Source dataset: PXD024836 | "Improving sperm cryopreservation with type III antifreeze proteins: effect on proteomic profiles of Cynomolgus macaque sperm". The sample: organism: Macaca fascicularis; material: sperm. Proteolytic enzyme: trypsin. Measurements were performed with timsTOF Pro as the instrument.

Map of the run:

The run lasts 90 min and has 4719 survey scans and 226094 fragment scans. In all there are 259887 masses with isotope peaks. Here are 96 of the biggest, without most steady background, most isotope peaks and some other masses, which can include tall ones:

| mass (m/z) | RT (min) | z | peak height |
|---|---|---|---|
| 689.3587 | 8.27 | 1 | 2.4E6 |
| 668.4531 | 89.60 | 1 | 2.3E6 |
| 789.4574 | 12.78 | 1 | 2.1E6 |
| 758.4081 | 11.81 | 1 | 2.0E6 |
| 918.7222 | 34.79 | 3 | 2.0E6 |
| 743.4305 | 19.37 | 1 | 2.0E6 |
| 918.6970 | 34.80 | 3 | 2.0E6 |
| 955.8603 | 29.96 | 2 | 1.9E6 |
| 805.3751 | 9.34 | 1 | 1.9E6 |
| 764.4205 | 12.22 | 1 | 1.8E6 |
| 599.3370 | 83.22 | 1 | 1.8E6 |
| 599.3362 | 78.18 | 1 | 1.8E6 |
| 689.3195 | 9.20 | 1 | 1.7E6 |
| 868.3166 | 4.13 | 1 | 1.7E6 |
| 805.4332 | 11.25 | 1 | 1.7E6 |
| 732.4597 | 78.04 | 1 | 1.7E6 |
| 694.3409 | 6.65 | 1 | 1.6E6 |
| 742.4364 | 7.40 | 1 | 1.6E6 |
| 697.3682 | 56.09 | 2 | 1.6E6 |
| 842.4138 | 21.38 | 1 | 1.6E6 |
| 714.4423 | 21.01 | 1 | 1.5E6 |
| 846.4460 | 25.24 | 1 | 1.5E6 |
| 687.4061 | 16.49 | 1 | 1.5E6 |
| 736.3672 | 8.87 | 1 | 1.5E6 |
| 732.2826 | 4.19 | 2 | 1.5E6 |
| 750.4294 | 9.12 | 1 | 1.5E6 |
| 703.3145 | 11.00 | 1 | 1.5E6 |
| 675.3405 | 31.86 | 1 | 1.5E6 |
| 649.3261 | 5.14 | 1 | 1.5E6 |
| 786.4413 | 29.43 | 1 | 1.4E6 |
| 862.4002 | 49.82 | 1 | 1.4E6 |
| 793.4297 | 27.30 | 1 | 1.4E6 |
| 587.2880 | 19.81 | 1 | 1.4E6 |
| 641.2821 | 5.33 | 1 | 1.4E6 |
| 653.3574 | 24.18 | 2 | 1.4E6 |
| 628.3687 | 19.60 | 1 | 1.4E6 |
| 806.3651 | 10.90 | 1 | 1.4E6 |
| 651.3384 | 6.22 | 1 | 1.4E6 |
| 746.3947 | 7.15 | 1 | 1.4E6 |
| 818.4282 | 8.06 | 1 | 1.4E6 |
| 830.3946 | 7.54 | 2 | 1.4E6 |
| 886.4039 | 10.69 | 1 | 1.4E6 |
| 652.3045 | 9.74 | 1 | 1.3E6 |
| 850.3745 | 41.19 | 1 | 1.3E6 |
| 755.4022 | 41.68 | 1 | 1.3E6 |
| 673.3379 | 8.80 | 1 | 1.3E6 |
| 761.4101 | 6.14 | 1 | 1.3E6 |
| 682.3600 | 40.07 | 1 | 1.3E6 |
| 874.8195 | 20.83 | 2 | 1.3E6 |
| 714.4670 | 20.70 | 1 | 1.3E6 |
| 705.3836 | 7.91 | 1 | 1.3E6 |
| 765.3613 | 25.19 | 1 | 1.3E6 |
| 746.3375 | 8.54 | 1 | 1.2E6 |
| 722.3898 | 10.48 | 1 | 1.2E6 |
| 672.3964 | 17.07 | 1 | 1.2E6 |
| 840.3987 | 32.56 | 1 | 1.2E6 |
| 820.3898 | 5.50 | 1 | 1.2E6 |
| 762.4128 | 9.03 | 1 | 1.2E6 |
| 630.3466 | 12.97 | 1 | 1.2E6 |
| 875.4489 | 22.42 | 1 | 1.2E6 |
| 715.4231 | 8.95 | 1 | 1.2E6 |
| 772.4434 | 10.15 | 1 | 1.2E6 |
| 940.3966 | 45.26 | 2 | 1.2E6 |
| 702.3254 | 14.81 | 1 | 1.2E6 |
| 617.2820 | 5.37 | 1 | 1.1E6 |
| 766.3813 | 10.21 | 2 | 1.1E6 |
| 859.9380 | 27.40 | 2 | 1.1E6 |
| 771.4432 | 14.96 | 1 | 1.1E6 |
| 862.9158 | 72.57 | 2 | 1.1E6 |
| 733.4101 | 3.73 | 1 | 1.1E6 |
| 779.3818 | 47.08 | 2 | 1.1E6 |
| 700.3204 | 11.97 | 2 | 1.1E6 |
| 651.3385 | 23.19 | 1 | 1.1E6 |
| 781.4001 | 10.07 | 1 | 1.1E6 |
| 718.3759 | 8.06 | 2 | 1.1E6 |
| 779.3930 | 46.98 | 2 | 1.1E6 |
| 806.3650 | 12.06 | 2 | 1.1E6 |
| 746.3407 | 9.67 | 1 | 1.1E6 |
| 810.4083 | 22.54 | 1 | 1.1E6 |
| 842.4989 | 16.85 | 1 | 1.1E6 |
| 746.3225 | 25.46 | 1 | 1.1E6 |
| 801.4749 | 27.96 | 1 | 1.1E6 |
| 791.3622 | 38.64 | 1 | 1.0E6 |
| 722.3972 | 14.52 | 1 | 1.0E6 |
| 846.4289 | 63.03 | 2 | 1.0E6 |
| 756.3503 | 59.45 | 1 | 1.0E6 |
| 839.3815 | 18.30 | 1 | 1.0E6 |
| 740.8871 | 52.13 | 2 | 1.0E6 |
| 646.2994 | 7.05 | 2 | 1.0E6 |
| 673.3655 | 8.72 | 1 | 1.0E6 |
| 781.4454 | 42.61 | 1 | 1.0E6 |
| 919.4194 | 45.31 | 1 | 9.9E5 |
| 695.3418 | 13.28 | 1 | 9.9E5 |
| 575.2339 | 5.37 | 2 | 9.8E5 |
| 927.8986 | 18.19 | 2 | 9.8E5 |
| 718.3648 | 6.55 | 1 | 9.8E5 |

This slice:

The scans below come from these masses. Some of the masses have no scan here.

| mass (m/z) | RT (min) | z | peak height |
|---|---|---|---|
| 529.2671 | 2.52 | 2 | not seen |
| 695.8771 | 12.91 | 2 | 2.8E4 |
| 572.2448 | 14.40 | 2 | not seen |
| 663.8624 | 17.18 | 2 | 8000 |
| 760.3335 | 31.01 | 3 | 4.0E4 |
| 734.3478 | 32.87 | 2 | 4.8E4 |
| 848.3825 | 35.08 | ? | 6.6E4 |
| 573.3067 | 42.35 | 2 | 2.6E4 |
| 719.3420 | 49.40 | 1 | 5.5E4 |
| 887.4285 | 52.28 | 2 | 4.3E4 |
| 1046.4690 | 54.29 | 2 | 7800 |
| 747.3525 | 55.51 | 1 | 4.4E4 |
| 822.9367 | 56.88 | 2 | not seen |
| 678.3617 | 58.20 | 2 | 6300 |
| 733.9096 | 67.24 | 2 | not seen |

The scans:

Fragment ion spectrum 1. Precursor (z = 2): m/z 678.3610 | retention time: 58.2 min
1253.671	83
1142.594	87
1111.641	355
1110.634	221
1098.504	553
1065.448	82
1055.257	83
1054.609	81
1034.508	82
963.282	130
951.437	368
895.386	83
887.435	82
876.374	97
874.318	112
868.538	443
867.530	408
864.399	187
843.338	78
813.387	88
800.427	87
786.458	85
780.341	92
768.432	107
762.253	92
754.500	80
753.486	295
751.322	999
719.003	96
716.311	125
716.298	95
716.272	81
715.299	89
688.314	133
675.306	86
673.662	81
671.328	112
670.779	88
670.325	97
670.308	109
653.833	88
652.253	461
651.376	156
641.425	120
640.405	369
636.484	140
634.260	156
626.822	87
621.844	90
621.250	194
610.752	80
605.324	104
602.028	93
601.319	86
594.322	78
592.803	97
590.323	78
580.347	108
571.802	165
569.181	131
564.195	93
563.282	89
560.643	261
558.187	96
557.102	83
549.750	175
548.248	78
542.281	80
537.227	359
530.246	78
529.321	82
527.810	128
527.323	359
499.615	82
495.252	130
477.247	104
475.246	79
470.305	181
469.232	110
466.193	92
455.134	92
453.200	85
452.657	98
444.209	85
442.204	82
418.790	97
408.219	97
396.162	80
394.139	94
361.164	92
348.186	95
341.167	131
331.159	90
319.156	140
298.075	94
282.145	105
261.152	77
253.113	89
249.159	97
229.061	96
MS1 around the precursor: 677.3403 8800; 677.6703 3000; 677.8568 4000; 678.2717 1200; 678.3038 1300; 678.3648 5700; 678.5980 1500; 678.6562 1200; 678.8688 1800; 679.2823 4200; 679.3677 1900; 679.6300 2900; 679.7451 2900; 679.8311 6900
Best match: NMGWNLIGPVVR
Confidence: fairly high
Ion assignments:
| m/z | ion |
|---|---|
| 229.06 | b2-NH3+ |
| 470.31 | y4+ |
| 527.32 | y5+ |
| 640.41 | y6+ |
| 688.31 | a6+ |
| 716.31 | b6+ |
| 753.49 | y7+ |
| 867.53 | y8+ |
| 868.54 | y8+ 13C |
| 1110.63 | y10+ |

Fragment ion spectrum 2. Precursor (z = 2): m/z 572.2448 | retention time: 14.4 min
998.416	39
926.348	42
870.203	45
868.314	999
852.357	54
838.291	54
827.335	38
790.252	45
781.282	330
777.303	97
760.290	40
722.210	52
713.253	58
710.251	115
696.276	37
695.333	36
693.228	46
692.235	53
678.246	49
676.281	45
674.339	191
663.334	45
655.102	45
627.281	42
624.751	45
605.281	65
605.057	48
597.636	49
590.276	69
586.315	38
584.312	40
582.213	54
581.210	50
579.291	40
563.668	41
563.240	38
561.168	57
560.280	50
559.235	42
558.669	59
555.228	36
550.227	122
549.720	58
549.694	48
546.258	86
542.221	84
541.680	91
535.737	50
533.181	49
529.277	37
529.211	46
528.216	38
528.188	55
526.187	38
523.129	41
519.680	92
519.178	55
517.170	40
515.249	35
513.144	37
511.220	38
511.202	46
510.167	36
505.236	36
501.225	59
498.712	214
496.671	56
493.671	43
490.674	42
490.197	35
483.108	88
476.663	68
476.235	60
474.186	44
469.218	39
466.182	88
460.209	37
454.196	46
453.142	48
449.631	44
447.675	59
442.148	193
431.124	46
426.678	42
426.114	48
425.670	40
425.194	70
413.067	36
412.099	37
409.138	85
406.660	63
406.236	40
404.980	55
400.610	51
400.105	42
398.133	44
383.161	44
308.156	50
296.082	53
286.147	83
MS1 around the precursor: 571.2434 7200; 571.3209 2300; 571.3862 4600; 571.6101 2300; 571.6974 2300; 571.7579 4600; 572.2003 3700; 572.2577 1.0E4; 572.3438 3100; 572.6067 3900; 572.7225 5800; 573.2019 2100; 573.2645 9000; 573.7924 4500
Best match: FKSAEDC(cam)MR
Confidence: high
Ion assignments:
| m/z | ion |
|---|---|
| 466.18 | y3+ |
| 490.20 | y8-NH3++ |
| 498.71 | y8++ |
| 546.26 | b5-NH3+ |
| 563.24 | prec-H2O++ |
| 581.21 | y4+ |
| 692.24 | y5-H2O+ |
| 693.23 | y5-NH3+ |
| 710.25 | y5+ |
| 781.28 | y6+ |
| 868.31 | y7+ |

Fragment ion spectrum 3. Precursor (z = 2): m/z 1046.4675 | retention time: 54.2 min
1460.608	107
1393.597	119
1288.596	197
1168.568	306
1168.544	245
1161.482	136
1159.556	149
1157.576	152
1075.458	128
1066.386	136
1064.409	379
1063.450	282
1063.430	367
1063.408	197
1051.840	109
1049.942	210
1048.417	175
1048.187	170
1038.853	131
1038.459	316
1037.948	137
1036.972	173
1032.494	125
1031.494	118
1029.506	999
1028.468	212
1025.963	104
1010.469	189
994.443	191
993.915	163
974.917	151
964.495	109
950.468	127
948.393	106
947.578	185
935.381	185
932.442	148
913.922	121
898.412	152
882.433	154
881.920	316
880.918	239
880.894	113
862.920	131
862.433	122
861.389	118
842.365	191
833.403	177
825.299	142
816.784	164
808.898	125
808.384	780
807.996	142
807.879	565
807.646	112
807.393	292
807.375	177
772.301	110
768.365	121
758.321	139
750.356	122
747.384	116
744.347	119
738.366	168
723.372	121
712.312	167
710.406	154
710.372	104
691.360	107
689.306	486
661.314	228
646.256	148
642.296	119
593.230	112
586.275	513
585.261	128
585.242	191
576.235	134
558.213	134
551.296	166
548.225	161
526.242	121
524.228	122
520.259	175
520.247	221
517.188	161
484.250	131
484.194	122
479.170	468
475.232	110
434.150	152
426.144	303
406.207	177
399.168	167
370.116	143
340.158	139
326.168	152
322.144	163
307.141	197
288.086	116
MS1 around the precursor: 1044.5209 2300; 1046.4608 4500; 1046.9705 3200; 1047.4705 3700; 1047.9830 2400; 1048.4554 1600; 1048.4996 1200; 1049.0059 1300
Best match: DSEFPIDMQPNANLNVC(cam)K
Confidence: high
Ion assignments:
| m/z | ion |
|---|---|
| 307.14 | y2+ |
| 326.17 | internal PID |
| 340.16 | internal QPN |
| 406.21 | y3+ |
| 479.17 | b4+ |
| 520.26 | y4+ |
| 558.21 | b5-H2O+ |
| 576.24 | b5+ |
| 661.31 | a6+ |
| 689.31 | b6+ |
| 747.38 | y6+ |
| 750.36 | y13-NH3++ |
| 807.39 | y14++ |
| 880.92 | y15++ |
| 935.38 | b8+ |
| 1029.51 | y9+ |
| 1037.95 | prec-NH3++ |
| 1038.46 | prec-NH3++ 13C |
| 1063.45 | b9+ |
| 1157.58 | y10+ |
| 1288.60 | y11+ |

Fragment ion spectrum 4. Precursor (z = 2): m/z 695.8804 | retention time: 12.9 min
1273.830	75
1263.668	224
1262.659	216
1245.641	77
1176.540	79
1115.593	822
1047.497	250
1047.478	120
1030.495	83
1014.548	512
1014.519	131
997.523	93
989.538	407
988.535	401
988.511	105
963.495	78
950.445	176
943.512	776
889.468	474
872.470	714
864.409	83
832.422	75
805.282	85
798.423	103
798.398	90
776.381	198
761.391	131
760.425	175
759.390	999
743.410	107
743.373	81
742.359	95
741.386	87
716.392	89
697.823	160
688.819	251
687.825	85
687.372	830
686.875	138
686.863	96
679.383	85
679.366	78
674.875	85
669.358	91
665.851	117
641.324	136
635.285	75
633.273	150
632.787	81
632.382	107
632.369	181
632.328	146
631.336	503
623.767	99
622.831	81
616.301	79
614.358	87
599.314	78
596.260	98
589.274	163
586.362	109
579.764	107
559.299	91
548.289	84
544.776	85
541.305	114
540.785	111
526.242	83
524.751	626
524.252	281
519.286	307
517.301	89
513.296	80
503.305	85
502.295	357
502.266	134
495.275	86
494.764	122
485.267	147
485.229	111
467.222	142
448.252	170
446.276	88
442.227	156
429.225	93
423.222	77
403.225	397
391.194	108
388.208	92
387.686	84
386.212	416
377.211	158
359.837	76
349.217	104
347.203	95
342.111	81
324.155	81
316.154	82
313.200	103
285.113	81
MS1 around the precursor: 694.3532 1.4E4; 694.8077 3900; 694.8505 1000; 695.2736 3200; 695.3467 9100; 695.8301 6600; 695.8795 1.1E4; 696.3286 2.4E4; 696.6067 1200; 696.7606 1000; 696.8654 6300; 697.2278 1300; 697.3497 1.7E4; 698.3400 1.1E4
Best match: KFTAAIQEVQQK
Confidence: high
Ion assignments:
| m/z | ion |
|---|---|
| 349.22 | a3+ |
| 377.21 | b3+ |
| 391.19 | internal FTAA |
| 403.23 | y3+ |
| 442.23 | internal AIQE |
| 448.25 | b4+ |
| 485.23 | internal QEVQ |
| 485.27 | y4-NH3+ |
| 502.27 | b5-NH3+ |
| 502.30 | y4+ |
| 519.29 | b5+ |
| 614.36 | b6-H2O+ |
| 622.83 | b11++ |
| 631.34 | y5+ |
| 632.37 | b6+ |
| 686.88 | prec-H2O++ |
| 687.37 | prec-NH3++ |
| 741.39 | y6-H2O+ |
| 742.36 | y6-NH3+ |
| 759.39 | y6+ |
| 760.43 | b7+ |
| 872.47 | y7+ |
| 889.47 | b8+ |
| 943.51 | y8+ |
| 988.54 | b9+ |
| 989.54 | b9+ 13C |
| 997.52 | y9-NH3+ |
| 1014.55 | y9+ |
| 1115.59 | y10+ |
| 1245.64 | y11-NH3+ |
| 1262.66 | y11+ |
| 1263.67 | y11+ 13C |

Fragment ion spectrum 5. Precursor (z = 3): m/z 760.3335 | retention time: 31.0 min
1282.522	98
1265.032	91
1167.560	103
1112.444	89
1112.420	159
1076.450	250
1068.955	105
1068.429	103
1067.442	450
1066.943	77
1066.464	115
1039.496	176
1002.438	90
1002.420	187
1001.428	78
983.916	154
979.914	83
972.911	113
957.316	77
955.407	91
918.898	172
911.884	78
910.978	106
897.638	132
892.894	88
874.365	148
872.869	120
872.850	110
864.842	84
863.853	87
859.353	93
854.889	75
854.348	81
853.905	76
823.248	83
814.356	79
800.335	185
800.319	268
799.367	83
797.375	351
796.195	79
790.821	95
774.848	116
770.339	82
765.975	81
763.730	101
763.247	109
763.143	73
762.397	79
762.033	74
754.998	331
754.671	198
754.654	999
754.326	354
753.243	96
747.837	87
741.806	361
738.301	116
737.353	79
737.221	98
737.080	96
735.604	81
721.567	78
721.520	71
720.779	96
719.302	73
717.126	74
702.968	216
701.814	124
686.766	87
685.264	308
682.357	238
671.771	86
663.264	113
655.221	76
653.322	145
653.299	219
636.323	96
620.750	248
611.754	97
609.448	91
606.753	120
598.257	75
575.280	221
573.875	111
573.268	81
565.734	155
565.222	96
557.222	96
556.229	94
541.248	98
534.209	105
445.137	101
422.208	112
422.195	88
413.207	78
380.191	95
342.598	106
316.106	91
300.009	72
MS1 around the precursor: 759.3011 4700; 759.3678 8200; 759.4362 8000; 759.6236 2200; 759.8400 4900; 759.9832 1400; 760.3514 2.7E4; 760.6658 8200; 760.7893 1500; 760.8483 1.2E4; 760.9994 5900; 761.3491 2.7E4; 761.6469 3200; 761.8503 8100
Best match: KGEEQC(cam)QDHQELDFISGMK
Confidence: high
Ion assignments:
| m/z | ion |
|---|---|
| 422.21 | y4+ |
| 575.28 | y10-H2O++ |
| 611.75 | b10-H2O++ |
| 620.75 | b10++ |
| 682.36 | y6+ |
| 685.26 | b11++ |
| 701.81 | y12-NH3++ |
| 741.81 | b12++ |
| 754.33 | prec-H2O+++ |
| 754.67 | prec-NH3+++ |
| 790.82 | b13-NH3++ |
| 797.38 | y7+ |
| 863.85 | b14-H2O++ |
| 872.87 | b14++ |
| 972.91 | b16++ |
| 1001.43 | b17++ |
| 1039.50 | y9+ |
| 1066.94 | b18++ |
| 1067.44 | y18-NH3++ |
| 1112.44 | b9+ |
| 1167.56 | y10+ |

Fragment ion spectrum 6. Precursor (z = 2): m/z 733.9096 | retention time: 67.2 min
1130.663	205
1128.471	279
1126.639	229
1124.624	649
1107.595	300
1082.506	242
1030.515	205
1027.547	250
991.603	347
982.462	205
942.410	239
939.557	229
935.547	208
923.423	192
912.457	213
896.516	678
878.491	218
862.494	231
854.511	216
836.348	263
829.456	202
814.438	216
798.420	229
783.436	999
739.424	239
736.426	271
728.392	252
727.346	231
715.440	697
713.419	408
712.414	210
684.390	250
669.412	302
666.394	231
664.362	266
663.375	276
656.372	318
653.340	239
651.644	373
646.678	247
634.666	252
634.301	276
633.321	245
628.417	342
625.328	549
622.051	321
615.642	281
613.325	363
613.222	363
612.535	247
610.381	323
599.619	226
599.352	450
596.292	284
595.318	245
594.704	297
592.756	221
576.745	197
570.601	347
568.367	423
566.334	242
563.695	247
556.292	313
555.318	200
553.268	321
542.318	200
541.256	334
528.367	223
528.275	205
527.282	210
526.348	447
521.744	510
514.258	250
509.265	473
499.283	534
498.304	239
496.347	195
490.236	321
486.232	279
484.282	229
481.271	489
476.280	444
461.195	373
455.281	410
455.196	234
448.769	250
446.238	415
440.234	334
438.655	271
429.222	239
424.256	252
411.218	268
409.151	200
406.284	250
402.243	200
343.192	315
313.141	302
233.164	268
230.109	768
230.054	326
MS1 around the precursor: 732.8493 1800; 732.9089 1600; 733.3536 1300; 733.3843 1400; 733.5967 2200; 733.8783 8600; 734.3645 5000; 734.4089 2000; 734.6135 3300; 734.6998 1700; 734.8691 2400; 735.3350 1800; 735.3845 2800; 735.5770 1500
Best match: LVGQGASAVLLDLPN
Confidence: low
Ion assignments:
| m/z | ion |
|---|---|
| 230.11 | y2+ |
| 343.19 | y3+ |
| 509.27 | b6-NH3+ |
| 595.32 | b7-H2O+ |
| 596.29 | b7-NH3+ |
| 613.33 | b7+ |
| 666.39 | y6-H2O+ |
| 684.39 | y6+ |
| 783.44 | b9+ |
| 854.51 | y8+ |
| 878.49 | b10-H2O+ |
| 896.52 | b10+ |
| 991.60 | b11-H2O+ |
| 1107.60 | b12-NH3+ |
| 1124.62 | b12+ |

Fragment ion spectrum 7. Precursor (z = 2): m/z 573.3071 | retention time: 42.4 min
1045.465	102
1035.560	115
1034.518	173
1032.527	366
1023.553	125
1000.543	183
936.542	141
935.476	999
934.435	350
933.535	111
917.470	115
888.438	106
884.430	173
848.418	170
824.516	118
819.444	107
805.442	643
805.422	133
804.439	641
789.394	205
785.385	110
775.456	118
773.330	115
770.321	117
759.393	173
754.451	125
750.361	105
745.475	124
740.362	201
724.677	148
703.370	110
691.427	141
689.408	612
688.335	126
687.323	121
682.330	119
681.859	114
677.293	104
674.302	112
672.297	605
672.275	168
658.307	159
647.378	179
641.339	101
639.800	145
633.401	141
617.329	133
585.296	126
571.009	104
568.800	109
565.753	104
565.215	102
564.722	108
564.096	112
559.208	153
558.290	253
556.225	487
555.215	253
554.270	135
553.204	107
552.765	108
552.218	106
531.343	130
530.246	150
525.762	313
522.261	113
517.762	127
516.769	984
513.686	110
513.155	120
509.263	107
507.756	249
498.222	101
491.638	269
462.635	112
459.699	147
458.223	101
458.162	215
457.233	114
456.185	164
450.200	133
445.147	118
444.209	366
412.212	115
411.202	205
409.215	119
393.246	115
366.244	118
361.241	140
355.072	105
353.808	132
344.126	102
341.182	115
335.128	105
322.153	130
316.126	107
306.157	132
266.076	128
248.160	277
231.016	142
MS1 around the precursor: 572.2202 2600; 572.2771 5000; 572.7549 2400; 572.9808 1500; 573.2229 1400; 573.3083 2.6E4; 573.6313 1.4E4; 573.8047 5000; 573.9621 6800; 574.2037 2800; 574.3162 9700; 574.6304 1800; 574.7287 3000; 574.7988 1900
Best match: IPMDGTAVITK
Confidence: high
Ion assignments:
| m/z | ion |
|---|---|
| 248.16 | y2+ |
| 344.13 | internal PMD |
| 361.24 | y3+ |
| 507.76 | y10-H2O++ |
| 516.77 | y10++ |
| 531.34 | y5+ |
| 689.41 | y7+ |
| 785.39 | b8+ |
| 804.44 | y8+ |
| 805.44 | y8+ 13C |
| 917.47 | y9-H2O+ |
| 935.48 | y9+ |
| 1032.53 | y10+ |

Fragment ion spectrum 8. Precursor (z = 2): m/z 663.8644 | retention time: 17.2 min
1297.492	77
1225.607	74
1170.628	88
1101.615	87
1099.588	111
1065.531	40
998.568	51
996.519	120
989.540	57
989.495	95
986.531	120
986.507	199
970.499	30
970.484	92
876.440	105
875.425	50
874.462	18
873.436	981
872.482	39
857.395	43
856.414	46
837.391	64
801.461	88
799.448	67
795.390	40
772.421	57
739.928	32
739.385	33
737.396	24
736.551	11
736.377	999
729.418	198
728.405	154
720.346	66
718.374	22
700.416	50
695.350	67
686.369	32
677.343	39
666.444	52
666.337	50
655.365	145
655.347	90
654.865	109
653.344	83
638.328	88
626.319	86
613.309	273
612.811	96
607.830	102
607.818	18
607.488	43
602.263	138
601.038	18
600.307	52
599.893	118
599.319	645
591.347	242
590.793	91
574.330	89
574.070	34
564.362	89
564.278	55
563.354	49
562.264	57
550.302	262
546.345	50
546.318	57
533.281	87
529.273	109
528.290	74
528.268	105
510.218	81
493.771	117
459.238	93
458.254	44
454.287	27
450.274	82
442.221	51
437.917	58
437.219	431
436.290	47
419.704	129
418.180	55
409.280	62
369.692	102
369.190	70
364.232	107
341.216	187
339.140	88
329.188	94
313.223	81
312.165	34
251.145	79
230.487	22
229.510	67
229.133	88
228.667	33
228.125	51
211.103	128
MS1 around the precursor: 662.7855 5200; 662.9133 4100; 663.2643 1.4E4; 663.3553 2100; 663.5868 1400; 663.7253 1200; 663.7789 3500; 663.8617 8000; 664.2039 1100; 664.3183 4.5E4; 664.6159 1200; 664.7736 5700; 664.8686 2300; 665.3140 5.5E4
Best match: LNLIHHAAQGPR
Confidence: high
Ion assignments:
| m/z | ion |
|---|---|
| 211.10 | b2-NH3+ |
| 312.17 | y3-NH3+ |
| 313.22 | a3+ |
| 329.19 | y3+ |
| 341.22 | b3+ |
| 364.23 | internal LIH |
| 436.29 | b4-H2O+ |
| 437.22 | y8++ |
| 493.77 | y9++ |
| 528.29 | y5+ |
| 550.30 | y10++ |
| 574.33 | b5-NH3+ |
| 591.35 | b5+ |
| 599.32 | y6+ |
| 654.87 | prec-H2O++ |
| 655.37 | prec-NH3++ |
| 700.42 | a6+ |
| 728.41 | b6+ |
| 736.38 | y7+ |
| 799.45 | b7+ |
| 856.41 | y8-NH3+ |
| 873.44 | y8+ |
| 986.53 | y9+ |
| 998.57 | b9+ |
| 1099.59 | y10+ |

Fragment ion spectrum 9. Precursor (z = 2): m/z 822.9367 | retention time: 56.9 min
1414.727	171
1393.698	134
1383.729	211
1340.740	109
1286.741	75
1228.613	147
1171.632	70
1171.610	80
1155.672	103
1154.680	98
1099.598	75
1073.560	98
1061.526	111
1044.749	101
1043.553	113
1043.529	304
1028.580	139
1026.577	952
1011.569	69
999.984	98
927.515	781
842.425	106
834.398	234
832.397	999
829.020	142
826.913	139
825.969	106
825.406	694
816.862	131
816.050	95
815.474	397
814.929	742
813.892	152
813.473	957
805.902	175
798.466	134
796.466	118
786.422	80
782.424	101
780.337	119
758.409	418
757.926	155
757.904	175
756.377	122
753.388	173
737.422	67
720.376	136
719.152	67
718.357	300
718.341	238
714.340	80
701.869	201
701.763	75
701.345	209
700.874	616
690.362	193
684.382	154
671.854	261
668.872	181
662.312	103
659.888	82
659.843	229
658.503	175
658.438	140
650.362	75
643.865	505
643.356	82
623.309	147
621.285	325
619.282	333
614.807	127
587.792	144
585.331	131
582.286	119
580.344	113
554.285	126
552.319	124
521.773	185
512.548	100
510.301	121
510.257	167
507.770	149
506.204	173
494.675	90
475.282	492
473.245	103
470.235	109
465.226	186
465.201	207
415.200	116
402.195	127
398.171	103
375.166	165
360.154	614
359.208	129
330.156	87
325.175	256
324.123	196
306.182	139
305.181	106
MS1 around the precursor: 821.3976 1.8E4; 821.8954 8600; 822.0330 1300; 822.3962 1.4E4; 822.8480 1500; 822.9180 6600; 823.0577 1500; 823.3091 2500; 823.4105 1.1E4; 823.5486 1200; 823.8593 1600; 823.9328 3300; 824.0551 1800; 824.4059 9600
Best match: MLDMKVNPIQGLASK
Confidence: high
Ion assignments:
| m/z | ion |
|---|---|
| 305.18 | y3+ |
| 359.21 | internal MKV |
| 360.15 | b3+ |
| 375.17 | internal DMK |
| 465.23 | b8++ |
| 473.25 | internal MKVN |
| 475.28 | y5+ |
| 521.77 | b9++ |
| 585.33 | y6-H2O+ |
| 619.28 | b5+ |
| 643.36 | y12++ |
| 690.36 | a6+ |
| 700.87 | y13++ |
| 718.36 | b6+ |
| 813.47 | y8+ |
| 832.40 | b7+ |
| 927.52 | y9+ |
| 1026.58 | y10+ |
| 1154.68 | y11+ |
| 1383.73 | y13-NH3+ |
| 1393.70 | b13-H2O+ |

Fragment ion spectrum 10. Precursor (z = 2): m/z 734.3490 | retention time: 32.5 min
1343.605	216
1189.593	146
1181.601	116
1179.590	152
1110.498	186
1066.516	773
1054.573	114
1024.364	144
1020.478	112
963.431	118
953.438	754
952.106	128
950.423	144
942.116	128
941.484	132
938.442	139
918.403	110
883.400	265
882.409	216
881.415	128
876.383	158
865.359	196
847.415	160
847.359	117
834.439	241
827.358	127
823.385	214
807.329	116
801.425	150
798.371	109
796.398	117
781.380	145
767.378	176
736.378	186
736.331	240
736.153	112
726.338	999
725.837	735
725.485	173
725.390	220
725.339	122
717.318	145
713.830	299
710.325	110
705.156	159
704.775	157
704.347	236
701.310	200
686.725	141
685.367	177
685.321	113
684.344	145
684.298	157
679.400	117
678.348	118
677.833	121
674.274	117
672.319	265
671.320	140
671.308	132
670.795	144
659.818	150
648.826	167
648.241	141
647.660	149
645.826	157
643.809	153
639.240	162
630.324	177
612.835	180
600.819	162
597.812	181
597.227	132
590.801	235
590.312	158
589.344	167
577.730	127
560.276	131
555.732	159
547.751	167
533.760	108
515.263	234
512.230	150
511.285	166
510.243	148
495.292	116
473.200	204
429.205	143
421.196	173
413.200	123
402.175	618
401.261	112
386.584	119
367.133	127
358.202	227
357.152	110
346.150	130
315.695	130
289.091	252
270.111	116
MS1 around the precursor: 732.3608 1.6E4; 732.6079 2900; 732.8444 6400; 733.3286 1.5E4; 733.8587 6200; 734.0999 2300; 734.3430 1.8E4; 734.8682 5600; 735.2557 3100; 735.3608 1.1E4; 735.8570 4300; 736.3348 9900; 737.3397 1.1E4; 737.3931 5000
Best match: C(cam)QLLADHANSPNK
Confidence: high
Ion assignments:
| m/z | ion |
|---|---|
| 289.09 | b2+ |
| 358.20 | y3+ |
| 402.18 | b3+ |
| 512.23 | b9++ |
| 515.26 | b4+ |
| 533.76 | y10++ |
| 590.31 | y11++ |
| 630.32 | y6+ |
| 645.83 | y12-NH3++ |
| 684.30 | b6-NH3+ |
| 701.31 | b6+ |
| 725.34 | prec-H2O++ |
| 725.84 | prec-NH3++ |
| 726.34 | prec-NH3++ 13C |
| 767.38 | y7+ |
| 865.36 | y8-NH3+ |
| 882.41 | y8+ |
| 953.44 | y9+ |
| 1066.52 | y10+ |
| 1110.50 | b10+ |
| 1179.59 | y11+ |

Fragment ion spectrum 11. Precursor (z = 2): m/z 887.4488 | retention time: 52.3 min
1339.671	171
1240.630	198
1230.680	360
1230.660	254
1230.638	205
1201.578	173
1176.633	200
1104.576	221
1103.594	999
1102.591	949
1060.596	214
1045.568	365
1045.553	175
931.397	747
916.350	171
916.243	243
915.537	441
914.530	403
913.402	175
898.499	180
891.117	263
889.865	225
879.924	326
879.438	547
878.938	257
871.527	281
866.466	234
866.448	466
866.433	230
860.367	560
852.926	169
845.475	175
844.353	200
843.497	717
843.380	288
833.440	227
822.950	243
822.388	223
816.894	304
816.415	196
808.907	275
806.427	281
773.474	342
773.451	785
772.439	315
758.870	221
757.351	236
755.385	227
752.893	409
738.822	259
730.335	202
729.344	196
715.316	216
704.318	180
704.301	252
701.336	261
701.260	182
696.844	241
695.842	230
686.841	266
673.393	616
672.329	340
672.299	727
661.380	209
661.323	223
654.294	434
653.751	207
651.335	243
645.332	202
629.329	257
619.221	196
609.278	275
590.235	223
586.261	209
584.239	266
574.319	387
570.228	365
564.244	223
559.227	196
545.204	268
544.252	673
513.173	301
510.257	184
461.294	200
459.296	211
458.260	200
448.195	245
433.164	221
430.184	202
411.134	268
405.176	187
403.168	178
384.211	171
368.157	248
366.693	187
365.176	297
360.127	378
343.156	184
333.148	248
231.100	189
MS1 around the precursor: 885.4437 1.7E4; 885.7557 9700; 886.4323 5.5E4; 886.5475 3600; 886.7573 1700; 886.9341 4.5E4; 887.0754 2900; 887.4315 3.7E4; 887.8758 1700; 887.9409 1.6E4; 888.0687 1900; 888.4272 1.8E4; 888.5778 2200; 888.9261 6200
Best match: AAQLC(cam)GAGMAAVVDK(carb)IR
Confidence: fairly high
Ion assignments:
| m/z | ion |
|---|---|
| 459.30 | y3+ |
| 544.25 | b5+ |
| 574.32 | y4+ |
| 584.24 | b6-NH3+ |
| 654.29 | b7-H2O+ |
| 672.30 | b7+ |
| 673.39 | y5+ |
| 686.84 | y13-H2O++ |
| 695.84 | y13++ |
| 816.42 | y15++ |
| 843.50 | y7+ |
| 860.37 | b9+ |
| 878.94 | prec-NH3++ |
| 913.40 | b10-H2O+ |
| 914.53 | y8+ |
| 915.54 | y8+ 13C |
| 931.40 | b10+ |
| 1045.57 | y9+ |
| 1102.59 | y10+ |
| 1103.59 | y10+ 13C |
| 1230.66 | y12+ |

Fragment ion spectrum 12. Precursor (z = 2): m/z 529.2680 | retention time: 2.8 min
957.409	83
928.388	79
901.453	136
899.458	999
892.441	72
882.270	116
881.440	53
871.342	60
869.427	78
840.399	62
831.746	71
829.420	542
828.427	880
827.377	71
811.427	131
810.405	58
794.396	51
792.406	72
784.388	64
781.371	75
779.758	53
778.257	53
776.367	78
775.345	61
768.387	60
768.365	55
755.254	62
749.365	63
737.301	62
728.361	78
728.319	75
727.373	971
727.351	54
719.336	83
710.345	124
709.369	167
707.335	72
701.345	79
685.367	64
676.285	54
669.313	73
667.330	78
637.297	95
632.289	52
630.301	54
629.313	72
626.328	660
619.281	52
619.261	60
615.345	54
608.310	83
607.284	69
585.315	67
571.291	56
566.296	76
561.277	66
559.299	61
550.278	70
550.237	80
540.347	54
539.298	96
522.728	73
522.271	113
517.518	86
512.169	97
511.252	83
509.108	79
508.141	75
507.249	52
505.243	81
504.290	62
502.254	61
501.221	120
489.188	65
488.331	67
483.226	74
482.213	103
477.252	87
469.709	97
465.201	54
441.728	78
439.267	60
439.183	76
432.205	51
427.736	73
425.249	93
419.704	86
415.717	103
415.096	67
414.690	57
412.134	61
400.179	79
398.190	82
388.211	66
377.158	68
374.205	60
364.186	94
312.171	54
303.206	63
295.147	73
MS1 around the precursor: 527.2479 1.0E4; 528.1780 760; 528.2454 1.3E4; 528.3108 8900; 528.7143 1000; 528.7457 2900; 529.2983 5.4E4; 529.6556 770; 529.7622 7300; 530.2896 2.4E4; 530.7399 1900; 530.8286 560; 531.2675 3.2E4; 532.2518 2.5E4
Best match: SAATTSNLHR
Confidence: high
Ion assignments:
| m/z | ion |
|---|---|
| 295.15 | y2-NH3+ |
| 312.17 | y2+ |
| 364.19 | y6++ |
| 432.21 | b5+ |
| 501.22 | b6-H2O+ |
| 522.27 | y4-NH3+ |
| 539.30 | y4+ |
| 608.31 | y5-H2O+ |
| 626.33 | y5+ |
| 709.37 | y6-H2O+ |
| 710.35 | y6-NH3+ |
| 727.37 | y6+ |
| 810.41 | y7-H2O+ |
| 828.43 | y7+ |
| 881.44 | y8-H2O+ |
| 899.46 | y8+ |

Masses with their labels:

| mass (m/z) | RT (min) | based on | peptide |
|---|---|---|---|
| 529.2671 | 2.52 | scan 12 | SAATTSNLHR |
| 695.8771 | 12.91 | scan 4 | KFTAAIQEVQQK |
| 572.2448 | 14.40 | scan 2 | FKSAEDC(cam)MR |
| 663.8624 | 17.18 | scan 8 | LNLIHHAAQGPR |
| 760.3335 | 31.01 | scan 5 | KGEEQC(cam)QDHQELDFISGMK |
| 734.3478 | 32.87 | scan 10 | C(cam)QLLADHANSPNK |
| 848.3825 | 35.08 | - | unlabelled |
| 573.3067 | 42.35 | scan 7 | IPMDGTAVITK |
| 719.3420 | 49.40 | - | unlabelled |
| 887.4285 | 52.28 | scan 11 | AAQLC(cam)GAGMAAVVDK(carb)IR |
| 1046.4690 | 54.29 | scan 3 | DSEFPIDMQPNANLNVC(cam)K |
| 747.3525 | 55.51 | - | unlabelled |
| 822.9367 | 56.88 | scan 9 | MLDMKVNPIQGLASK |
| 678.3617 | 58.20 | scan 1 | NMGWNLIGPVVR |
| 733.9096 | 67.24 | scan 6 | LVGQGASAVLLDLPN (only a guess) |